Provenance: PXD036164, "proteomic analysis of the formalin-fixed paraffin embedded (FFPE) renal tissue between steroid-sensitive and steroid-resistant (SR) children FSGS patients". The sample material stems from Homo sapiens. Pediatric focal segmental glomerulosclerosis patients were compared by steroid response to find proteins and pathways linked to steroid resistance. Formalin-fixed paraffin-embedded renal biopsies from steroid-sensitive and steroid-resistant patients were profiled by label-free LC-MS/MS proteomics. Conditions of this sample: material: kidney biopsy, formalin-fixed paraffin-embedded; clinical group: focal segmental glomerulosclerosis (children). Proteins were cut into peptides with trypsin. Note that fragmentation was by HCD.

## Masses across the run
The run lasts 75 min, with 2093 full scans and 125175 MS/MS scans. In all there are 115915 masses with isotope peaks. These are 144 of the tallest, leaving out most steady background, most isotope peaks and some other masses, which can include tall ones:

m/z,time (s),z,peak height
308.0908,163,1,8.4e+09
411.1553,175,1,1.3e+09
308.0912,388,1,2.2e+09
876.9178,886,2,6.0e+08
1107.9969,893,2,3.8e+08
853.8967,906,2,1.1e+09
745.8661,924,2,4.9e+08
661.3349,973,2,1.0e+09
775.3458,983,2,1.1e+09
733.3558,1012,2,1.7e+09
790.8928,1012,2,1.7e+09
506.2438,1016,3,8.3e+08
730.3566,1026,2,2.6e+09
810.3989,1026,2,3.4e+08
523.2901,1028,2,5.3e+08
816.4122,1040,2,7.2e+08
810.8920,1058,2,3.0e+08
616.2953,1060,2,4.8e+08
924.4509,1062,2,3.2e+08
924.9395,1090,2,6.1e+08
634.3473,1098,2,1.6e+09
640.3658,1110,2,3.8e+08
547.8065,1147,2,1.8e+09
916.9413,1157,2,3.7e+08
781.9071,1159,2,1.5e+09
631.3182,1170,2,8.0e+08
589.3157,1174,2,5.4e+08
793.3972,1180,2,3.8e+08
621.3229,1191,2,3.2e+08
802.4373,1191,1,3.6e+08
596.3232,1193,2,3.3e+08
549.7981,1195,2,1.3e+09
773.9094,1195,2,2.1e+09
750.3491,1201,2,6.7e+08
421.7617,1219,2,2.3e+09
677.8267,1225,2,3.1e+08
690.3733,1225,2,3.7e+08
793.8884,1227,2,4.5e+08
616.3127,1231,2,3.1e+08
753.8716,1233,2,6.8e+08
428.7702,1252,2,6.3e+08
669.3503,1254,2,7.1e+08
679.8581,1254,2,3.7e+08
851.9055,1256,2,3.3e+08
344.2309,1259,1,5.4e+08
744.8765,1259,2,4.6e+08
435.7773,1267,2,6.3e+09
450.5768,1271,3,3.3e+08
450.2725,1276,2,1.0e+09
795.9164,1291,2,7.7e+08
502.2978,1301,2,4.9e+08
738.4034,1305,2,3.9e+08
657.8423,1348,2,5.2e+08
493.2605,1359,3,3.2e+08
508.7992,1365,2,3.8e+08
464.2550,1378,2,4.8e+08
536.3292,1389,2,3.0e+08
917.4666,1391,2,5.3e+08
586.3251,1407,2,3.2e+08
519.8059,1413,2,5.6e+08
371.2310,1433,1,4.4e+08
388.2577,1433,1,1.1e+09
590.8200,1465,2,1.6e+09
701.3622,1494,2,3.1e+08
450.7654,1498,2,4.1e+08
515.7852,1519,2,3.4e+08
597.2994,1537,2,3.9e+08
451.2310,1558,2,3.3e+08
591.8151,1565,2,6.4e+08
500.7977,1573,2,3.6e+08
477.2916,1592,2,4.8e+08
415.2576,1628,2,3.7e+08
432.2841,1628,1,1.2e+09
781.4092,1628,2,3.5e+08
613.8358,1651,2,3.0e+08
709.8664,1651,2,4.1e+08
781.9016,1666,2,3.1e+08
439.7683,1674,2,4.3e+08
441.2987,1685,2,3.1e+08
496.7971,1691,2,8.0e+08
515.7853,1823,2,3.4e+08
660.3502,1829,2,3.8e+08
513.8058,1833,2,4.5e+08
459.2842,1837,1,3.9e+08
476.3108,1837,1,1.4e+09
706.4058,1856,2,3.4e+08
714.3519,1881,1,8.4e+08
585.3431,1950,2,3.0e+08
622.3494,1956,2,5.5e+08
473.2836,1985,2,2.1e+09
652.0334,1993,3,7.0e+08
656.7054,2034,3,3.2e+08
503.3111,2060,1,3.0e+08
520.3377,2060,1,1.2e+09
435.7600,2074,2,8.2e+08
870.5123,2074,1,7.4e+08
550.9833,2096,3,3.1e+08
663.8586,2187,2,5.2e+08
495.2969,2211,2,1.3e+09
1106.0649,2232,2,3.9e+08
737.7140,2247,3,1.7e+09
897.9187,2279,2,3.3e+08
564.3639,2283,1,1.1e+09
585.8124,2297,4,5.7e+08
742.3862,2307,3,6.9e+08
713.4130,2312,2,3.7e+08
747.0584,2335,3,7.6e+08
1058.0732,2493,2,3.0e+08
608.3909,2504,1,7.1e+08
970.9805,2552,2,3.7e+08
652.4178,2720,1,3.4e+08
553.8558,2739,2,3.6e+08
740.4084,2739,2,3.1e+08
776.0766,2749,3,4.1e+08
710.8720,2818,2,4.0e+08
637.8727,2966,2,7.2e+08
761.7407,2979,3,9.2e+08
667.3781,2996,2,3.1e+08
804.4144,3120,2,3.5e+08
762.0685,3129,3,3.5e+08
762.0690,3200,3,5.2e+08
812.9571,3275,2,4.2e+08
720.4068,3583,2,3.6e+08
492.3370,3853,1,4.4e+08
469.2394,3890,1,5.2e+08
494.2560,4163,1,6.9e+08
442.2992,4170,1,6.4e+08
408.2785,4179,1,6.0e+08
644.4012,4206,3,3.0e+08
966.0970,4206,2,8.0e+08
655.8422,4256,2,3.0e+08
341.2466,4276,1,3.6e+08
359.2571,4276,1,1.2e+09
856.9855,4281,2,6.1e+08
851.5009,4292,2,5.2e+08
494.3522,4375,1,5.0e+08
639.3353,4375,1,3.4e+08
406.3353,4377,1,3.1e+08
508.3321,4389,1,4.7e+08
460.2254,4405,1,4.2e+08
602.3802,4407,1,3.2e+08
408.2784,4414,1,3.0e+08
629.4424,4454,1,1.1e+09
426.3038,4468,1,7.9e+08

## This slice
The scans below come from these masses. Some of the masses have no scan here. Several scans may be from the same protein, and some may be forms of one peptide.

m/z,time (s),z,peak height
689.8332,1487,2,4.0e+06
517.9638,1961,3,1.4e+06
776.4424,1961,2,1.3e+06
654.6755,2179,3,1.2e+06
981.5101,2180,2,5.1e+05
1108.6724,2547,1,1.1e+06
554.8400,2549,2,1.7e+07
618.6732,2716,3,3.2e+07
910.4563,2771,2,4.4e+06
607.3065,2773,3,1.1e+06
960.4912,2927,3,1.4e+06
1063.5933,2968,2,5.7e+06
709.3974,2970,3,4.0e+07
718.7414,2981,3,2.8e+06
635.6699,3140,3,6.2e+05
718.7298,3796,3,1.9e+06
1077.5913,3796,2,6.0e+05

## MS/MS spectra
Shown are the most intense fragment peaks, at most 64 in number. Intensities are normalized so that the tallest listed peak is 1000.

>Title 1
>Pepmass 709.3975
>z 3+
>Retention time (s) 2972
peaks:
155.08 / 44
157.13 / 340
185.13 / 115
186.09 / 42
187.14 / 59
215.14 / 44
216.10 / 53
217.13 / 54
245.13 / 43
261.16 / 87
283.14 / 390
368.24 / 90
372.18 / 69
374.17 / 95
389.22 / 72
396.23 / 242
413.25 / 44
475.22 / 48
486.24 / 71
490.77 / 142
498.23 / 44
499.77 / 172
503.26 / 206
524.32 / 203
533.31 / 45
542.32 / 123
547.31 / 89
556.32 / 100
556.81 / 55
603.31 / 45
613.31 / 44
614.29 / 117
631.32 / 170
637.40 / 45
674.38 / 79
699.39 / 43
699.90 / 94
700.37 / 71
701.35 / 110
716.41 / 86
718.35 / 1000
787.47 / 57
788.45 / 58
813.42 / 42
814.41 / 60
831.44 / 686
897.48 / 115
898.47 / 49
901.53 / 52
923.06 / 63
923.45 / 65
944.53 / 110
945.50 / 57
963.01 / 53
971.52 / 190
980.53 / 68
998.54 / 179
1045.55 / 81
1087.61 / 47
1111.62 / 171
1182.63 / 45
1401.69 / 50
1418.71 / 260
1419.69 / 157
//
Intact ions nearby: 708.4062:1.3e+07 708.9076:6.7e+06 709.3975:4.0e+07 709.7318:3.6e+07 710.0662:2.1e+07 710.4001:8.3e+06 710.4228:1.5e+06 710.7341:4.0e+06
Sequences that fit:
1) ALPGQLKPFETLLSQNQGGK, probability 99%
Protein: Glutathione S-transferase P (GSTP1, P09211)
Marked peaks:
261.16  y3
389.22  y4
503.26  y5
631.32  y6
718.35  y7
831.44  y8
944.53  y9
1045.55  y10
1418.71  y13
971.52  y18++
185.13  b2
1182.63  b11
372.18  y4-NH3
614.29  y6-NH3
813.42  y8-H2O
814.41  y8-NH3
1401.69  y13-NH3
701.35  y13-NH3++
963.01  y18-NH3++
788.45  b8-NH3
157.13  a2
155.08  int. PG
186.09  int. GQ
187.14  int. TL-CO
215.14  int. TL
216.10  int. SQ
217.13  int. PF-CO
245.13  int. PF
283.14  int. PGQ
374.17  int. PFE
396.23  int. LPGQ
475.22  int. PFET
524.32  int. PGQLK

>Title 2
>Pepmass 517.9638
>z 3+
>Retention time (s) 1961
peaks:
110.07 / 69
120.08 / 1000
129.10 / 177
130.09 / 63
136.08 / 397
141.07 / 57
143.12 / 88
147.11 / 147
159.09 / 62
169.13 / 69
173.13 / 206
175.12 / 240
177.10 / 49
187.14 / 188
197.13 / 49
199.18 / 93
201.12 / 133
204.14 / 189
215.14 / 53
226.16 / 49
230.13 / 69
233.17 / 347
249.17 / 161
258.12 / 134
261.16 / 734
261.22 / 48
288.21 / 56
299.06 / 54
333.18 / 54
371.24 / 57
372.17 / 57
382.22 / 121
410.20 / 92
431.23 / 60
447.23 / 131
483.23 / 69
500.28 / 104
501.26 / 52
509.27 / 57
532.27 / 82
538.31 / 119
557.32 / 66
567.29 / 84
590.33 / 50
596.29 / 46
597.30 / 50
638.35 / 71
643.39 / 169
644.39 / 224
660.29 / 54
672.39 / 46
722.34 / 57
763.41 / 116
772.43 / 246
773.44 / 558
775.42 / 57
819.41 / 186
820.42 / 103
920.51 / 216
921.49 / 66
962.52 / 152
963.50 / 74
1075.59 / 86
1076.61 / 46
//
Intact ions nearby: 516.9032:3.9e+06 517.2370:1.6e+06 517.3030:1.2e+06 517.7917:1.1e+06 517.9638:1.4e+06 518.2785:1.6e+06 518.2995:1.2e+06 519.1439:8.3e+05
Sequences that fit:
1) LYSILGTTLK(+14.02)DEGK, probability 55%
2) LYSILGTTLKD(+14.02)EGK, probability 15%
Protein: WD repeat-containing protein 1 (WDR1, O75083), if the peptide is right
Marked peaks under the best match:
147.11  y1
204.14  y2
333.18  y3
590.33  y5
962.52  y9
1075.59  y10
538.31  y10++
638.35  y12++
129.10  y1-H2O
130.09  y1-NH3
249.17  a2
136.08  immonium Y

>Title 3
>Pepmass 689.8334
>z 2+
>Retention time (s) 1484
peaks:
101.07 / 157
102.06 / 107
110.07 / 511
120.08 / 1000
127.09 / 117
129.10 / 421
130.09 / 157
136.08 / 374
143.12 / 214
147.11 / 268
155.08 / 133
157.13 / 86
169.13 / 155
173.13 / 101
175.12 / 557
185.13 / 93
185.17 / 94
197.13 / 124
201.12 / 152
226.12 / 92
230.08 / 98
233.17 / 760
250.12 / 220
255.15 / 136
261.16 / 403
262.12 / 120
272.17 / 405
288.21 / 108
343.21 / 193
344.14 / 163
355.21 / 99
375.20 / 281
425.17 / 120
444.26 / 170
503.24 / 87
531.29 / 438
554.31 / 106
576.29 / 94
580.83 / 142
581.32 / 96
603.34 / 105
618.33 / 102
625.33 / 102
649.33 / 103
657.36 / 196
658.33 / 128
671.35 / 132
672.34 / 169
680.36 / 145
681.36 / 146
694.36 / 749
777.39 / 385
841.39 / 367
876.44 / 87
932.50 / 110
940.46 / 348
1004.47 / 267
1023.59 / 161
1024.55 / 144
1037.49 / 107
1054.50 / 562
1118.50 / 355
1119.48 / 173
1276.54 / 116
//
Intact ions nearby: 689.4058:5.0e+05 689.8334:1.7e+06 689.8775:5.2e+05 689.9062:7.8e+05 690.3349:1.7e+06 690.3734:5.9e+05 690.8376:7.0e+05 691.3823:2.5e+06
Sequences that fit:
1) LFNYM(+15.99)YSTAPR, probability 99%
Protein: [Pyruvate dehydrogenase (acetyl-transferring)] kinase isozyme 1, mitochondrial (PDK1, Q15118) (or a close relative)
Marked peaks:
175.12  y1
272.17  y2
343.21  y3
444.26  y4
531.29  y5
694.36  y6
841.39  y7
1004.47  y8
1118.50  y9
261.16  b2
375.20  b3
255.15  y2-NH3
777.39  y7-CH4SO
940.46  y8-CH4SO
1054.50  y9-CH4SO
233.17  a2
262.12  int. FN
120.08  immonium F
136.08  immonium Y

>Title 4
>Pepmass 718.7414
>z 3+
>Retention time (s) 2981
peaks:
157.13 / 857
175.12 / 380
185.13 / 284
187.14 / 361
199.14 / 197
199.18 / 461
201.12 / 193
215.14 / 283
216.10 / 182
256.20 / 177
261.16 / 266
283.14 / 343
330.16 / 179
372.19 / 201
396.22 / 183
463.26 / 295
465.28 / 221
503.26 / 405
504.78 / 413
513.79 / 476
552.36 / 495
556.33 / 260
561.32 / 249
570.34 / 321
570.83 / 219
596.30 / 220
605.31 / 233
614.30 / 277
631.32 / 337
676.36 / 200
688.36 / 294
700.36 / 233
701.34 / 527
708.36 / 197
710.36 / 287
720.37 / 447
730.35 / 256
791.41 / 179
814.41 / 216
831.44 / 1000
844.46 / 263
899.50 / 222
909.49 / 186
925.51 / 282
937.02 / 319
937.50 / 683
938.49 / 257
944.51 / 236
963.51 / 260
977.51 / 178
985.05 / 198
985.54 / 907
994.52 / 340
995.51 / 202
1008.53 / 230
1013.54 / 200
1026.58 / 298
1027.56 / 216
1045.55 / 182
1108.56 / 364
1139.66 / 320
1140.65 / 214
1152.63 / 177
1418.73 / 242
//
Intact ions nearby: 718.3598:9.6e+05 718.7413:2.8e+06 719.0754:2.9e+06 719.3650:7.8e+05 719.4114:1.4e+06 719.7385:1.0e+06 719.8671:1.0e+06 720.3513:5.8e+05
Compared with scan 1, this peptide measures about 28.03 Da heavier. The peaks in common include that scan's b2, y3, y5, y6, y8, y9 and y13. Shifted by that mass, divided by the ion's charge: that scan's y18++ to 985.54.
Sequences that fit:
1) ALPGQLK(+28.03)PFETLLSQNQGGK, probability 85%
Protein: Glutathione S-transferase P (GSTP1, P09211)
Marked peaks:
261.16  y3
503.26  y5
631.32  y6
831.44  y8
944.51  y9
1418.73  y13
844.46  y15++
937.02  y17++
985.54  y18++
185.13  b2
372.19  y4-NH3
614.30  y6-NH3
701.34  y7-NH3
814.41  y8-NH3
1027.56  y10-H2O
899.50  y16-H2O++
157.13  a2
283.14  int. PGQ
396.22  int. LPGQ

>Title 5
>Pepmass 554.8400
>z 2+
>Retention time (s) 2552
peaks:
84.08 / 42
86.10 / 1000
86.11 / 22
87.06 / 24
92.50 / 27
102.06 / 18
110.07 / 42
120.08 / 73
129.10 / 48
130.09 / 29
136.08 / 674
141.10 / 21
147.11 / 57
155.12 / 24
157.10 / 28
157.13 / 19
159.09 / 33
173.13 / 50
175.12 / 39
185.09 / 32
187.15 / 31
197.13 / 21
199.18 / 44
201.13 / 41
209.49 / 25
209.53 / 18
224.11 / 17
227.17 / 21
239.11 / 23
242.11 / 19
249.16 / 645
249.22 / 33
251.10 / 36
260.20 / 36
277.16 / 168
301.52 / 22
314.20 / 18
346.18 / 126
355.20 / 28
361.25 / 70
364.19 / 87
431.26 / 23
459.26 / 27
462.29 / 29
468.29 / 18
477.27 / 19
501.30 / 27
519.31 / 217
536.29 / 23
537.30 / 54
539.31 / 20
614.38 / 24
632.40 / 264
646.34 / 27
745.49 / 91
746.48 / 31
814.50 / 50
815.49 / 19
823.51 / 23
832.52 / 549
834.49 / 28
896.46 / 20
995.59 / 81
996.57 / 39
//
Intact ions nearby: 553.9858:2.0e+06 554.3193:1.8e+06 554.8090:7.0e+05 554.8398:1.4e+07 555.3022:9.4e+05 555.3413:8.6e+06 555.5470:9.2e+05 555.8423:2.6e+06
Sequences that fit:
1) LYSILGTTLK, probability 99%
Protein: WD repeat-containing protein 1 (WDR1, O75083)
Marked peaks:
147.11  y1
260.20  y2
361.25  y3
462.29  y4
519.31  y5
632.40  y6
745.49  y7
832.52  y8
995.59  y9
277.16  b2
364.19  b3
477.27  b4
129.10  y1-H2O
130.09  y1-NH3
501.30  y5-H2O
614.38  y6-H2O
814.50  y8-H2O
815.49  y8-NH3
346.18  b3-H2O
459.26  b4-H2O
249.16  a2
173.13  int. SI-CO
201.13  int. SI
251.10  int. YS
84.08  immonium K-NH3
86.10  immonium L/I
136.08  immonium Y

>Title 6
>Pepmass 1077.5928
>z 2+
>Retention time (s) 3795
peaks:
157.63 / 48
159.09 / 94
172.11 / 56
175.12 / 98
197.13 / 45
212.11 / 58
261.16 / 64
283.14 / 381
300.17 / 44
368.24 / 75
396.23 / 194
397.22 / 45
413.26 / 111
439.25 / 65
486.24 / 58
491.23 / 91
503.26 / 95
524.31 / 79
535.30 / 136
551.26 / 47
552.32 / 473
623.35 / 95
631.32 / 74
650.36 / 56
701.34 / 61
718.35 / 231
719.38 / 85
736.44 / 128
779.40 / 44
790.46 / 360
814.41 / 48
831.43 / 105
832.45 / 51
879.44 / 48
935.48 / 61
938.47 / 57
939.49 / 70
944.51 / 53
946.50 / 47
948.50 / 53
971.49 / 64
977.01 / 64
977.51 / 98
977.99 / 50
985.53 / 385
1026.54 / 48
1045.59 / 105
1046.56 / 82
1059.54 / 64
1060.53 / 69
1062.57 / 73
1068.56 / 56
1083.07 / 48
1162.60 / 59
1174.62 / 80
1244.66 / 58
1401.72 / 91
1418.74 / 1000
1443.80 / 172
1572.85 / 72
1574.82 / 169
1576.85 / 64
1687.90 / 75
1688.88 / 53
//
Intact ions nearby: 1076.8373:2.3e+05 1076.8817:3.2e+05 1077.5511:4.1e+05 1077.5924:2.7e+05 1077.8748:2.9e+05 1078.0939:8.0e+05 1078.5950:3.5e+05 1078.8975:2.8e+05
Relative to scan 1, this peptide measures about 28.00 Da heavier. The peaks in common include scan 1's y3, y5, y6, y7, y8 and y9. Moved by the same mass, divided by the ion's charge: scan 1's y18++ to 985.53.
Sequences that fit:
1) ALPGQLK(+27.99)PFETLLSQNQGGK, probability 90%
Protein: Glutathione S-transferase P (GSTP1, P09211)
Marked peaks:
261.16  y3
503.26  y5
631.32  y6
718.35  y7
831.43  y8
944.51  y9
1174.62  y11
1418.74  y13
1574.82  y14
1687.90  y15
985.53  y18++
736.44  b7
814.41  y8-NH3
1401.72  y13-NH3
779.40  y14-NH3++
977.01  y18-NH3++
1068.56  prec-H2O++
283.14  int. PGQ
396.23  int. LPGQ
552.32  int. PGQLK(+27.99)
977.51  y18-NH3++ isotope

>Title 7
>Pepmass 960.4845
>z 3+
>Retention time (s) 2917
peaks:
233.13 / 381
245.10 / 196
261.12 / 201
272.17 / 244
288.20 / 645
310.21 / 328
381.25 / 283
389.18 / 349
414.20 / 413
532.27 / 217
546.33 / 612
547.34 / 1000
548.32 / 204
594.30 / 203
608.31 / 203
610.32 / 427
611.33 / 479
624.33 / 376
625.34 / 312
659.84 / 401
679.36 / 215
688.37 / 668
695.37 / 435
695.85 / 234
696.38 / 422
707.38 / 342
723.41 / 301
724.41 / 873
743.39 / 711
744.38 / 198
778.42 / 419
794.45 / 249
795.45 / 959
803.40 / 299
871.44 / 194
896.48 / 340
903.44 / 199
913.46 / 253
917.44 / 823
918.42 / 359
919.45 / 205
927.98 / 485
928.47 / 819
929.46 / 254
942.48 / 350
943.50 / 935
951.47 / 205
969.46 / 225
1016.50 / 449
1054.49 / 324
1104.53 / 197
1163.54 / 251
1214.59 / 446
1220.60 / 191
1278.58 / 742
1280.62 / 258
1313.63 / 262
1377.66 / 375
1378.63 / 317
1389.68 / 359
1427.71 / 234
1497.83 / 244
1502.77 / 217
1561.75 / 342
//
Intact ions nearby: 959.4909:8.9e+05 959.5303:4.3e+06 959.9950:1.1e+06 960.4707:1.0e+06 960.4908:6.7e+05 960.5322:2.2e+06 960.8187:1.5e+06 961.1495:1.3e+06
Sequences that fit:
1) TLGLYGK(+14.02)DQQEAALVDM(+15.99)VNDGVEDLR, probability 25%
2) TLGLYGKDQQE(+14.02)AALVDM(+15.99)VNDGVEDLR, probability 10%
3) TLGLYGKD(+14.02)QQEAALVDM(+15.99)VNDGVEDLR, probability 5%
Protein: Glutathione S-transferase P (GSTP1, P09211), if the peptide is right
Marked peaks under the best match:
288.20  y2
532.27  y4
688.37  y6
803.40  y7
917.44  y8
1016.50  y9
1163.54  y10
1278.58  y11
1377.66  y12
1561.75  y14
272.17  b3
548.32  b5
624.33  b11++
659.84  b12++
1389.68  b13
695.37  b13++
1502.77  b14
743.39  b14-NH3++

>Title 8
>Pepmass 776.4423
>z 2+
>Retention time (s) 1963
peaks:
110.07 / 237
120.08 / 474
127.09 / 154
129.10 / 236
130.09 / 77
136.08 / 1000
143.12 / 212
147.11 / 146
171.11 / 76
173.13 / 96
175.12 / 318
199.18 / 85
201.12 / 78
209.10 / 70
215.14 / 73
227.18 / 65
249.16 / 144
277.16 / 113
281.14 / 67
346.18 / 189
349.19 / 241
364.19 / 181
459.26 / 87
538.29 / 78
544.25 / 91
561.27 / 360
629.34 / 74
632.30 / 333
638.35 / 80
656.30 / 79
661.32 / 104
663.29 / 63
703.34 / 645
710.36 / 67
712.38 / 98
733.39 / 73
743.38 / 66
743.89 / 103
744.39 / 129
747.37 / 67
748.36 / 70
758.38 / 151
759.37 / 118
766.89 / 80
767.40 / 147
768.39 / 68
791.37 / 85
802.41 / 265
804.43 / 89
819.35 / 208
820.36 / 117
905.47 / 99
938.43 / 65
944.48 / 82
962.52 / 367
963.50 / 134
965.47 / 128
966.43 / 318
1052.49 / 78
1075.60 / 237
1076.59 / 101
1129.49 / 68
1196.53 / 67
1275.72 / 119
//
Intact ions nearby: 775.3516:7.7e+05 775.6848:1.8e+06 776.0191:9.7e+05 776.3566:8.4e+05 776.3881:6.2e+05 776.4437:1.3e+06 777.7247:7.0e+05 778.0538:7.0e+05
Sequences that fit:
1) LYSILGTTLK(+14.02)DEGK, probability 20%
2) LYSILGTTLKDE(+14.02)GK, probability 10%
3) LYSILGTTLKD(+14.02)EGK, probability 5%
Protein: WD repeat-containing protein 1 (WDR1, O75083), if the peptide is right
Marked peaks under the best match:
147.11  y1
962.52  y9
1075.60  y10
538.29  y10++
1275.72  y12
638.35  y12++
364.19  b3
129.10  y1-H2O
130.09  y1-NH3
346.18  b3-H2O
459.26  b4-H2O
249.16  a2
136.08  immonium Y

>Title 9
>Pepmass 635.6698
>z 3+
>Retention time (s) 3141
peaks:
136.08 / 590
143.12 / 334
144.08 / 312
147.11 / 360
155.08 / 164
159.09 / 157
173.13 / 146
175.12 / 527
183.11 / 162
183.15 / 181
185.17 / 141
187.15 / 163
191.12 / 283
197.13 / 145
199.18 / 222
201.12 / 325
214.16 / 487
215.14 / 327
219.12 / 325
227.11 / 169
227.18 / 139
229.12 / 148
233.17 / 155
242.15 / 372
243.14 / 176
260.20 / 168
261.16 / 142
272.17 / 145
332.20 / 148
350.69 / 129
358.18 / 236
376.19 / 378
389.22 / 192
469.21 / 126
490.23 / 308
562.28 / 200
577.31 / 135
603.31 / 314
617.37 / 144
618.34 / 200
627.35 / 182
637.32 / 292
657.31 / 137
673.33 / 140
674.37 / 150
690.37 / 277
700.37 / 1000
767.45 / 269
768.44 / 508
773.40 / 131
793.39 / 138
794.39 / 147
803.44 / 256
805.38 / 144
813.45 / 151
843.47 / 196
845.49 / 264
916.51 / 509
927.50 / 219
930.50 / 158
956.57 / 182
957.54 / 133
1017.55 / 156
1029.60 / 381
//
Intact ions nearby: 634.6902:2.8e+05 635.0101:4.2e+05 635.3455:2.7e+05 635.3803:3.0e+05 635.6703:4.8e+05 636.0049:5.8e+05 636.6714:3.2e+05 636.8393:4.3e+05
Sequences that fit:
1) AFLASPEYVNLPINGN(+0.98)GK, probability 85%
2) AFLASPEYVNLPIN(+0.98)GNGK, probability 5%
Protein: Glutathione S-transferase P (GSTP1, P09211)
Marked peaks under the best match:
147.11  y1
376.19  y4
490.23  y5
603.31  y6
700.37  y7
350.69  y7++
813.45  y8
927.50  y9
219.12  b2
332.20  b3
191.12  a2
136.08  immonium Y

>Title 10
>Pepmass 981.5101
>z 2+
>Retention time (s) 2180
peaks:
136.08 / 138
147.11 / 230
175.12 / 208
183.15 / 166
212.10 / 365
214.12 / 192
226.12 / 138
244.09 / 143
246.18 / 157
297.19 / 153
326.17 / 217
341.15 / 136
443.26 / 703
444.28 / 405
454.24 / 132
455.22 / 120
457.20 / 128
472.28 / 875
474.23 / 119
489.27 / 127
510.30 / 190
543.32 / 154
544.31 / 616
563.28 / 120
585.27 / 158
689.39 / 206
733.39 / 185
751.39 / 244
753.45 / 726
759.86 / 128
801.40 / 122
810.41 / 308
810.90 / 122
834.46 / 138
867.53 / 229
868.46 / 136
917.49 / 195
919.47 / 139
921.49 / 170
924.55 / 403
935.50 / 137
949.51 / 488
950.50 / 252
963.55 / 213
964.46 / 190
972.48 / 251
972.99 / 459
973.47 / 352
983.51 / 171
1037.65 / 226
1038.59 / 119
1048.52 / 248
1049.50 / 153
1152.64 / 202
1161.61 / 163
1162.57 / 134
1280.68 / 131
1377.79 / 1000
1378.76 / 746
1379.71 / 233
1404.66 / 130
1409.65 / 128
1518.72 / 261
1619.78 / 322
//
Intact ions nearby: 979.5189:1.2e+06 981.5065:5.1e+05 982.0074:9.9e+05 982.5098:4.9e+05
Sequences that fit:
1) K(+14.02)GFSEGLWEIENNPTVK, probability 65%
2) KGFSE(+14.02)GLWEIENNPTVK, probability 20%
Protein: Hepatoma-derived growth factor (HDGF, P51858)
Marked peaks under the best match:
147.11  y1
246.18  y2
444.28  y4
801.40  y7
563.28  b5
733.39  b7
919.47  b8
1048.52  b9
1161.61  b10
1404.66  b12
1518.72  b13
759.86  b13++
972.48  prec-H2O++
972.99  prec-NH3++

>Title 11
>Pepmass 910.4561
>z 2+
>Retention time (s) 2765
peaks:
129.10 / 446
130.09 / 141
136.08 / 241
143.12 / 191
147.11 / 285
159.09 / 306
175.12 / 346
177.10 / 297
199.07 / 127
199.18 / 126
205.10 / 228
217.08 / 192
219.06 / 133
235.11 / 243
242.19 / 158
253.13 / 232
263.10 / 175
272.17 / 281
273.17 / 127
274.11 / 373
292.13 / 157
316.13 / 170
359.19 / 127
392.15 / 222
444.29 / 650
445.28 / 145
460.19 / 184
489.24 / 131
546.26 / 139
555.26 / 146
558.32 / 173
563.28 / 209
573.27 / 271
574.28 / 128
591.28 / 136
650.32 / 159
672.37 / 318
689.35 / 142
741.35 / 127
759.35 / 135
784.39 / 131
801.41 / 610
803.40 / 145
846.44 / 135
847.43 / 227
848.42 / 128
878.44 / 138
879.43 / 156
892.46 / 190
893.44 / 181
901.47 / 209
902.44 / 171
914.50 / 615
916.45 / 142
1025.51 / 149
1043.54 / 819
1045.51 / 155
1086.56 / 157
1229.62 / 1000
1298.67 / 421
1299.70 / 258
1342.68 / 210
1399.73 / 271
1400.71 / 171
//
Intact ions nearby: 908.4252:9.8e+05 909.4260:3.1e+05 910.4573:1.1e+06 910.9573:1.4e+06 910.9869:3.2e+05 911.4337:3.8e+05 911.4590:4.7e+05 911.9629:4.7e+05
Sequences that fit:
1) GFSEGLWEIENNPTVK, probability 99%
Protein: Hepatoma-derived growth factor (HDGF, P51858)
Marked peaks:
147.11  y1
444.29  y4
672.37  y6
801.41  y7
914.50  y8
1043.54  y9
1229.62  y10
1399.73  y12
205.10  b2
292.13  b3
591.28  b6
129.10  y1-H2O
130.09  y1-NH3
784.39  y7-NH3
460.19  b5-H2O
573.27  b6-H2O
759.35  b7-H2O
177.10  a2
563.28  a6
217.08  int. SE
316.13  int. WE
159.09  immonium W

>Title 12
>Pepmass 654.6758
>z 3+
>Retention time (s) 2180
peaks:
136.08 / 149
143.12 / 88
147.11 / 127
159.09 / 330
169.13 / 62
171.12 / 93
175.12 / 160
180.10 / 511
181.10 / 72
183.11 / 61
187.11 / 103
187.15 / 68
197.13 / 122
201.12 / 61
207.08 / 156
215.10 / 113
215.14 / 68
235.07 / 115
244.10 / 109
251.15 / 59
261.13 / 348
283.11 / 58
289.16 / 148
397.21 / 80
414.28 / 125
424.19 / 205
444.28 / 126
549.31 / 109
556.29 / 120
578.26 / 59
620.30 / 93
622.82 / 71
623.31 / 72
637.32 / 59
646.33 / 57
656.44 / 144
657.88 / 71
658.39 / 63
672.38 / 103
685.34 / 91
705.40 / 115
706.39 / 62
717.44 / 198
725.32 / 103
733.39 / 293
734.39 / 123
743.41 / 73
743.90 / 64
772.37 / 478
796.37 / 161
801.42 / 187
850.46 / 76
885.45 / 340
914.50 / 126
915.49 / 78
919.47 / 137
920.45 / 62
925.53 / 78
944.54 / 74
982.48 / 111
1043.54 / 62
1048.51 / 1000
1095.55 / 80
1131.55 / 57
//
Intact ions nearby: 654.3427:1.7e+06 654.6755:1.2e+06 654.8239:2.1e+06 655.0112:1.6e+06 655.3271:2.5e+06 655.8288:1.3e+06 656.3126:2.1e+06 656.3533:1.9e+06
Relative to scan 11, the neutral mass is about 142.11 Da heavier. Recurring here: that scan's y1, y4, y6, y7, y8 and y9. Moved by the same mass: scan 11's b6 to 733.39 (b7 here).
Sequences that fit:
1) K(+14.02)GFSEGLWEIENNPTVK, probability 85%
Protein: Hepatoma-derived growth factor (HDGF, P51858)
Marked peaks:
147.11  y1
444.28  y4
672.38  y6
801.42  y7
914.50  y8
1043.54  y9
620.30  b6
733.39  b7
919.47  b8
1048.51  b9
183.11  b2-NH3
159.09  immonium W

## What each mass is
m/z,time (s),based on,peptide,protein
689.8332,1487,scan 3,LFNYM(+15.99)YSTAPR,PDK1 (or a close relative)
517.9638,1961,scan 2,LYSILGTTLK(+14.02)DEGK (uncertain),"WDR1, if the peptide is right"
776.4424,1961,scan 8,LYSILGTTLK(+14.02)DEGK (only a guess),"WDR1, if the peptide is right"
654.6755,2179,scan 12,K(+14.02)GFSEGLWEIENNPTVK,HDGF
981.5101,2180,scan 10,K(+14.02)GFSEGLWEIENNPTVK (site uncertain),HDGF
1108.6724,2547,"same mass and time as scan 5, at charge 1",LYSILGTTLK,WDR1
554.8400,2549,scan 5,LYSILGTTLK,WDR1
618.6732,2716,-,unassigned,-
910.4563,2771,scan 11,GFSEGLWEIENNPTVK,HDGF
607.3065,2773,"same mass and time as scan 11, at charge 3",GFSEGLWEIENNPTVK,HDGF
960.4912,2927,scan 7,TLGLYGK(+14.02)DQQEAALVDM(+15.99)VNDGVEDLR (only a guess),"GSTP1, if the peptide is right"
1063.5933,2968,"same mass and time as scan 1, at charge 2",ALPGQLKPFETLLSQNQGGK,GSTP1
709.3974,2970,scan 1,ALPGQLKPFETLLSQNQGGK,GSTP1
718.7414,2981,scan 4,ALPGQLK(+28.03)PFETLLSQNQGGK,GSTP1
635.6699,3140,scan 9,AFLASPEYVNLPINGN(+0.98)GK (site uncertain),GSTP1
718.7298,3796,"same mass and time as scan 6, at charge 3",ALPGQLK(+27.99)PFETLLSQNQGGK,GSTP1
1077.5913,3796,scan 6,ALPGQLK(+27.99)PFETLLSQNQGGK,GSTP1

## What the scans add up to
- Scans 1, 4, 6 and 9: 2 peptides of Glutathione S-transferase P (GSTP1, P09211). These scans cover residues 122-141 and 192-209 of its 210 residues. Scan 7 may belong here too.
- Scans 10, 11 and 12: 2 peptides of Hepatoma-derived growth factor (HDGF, P51858). These scans cover residues 80-96 of its 240 residues.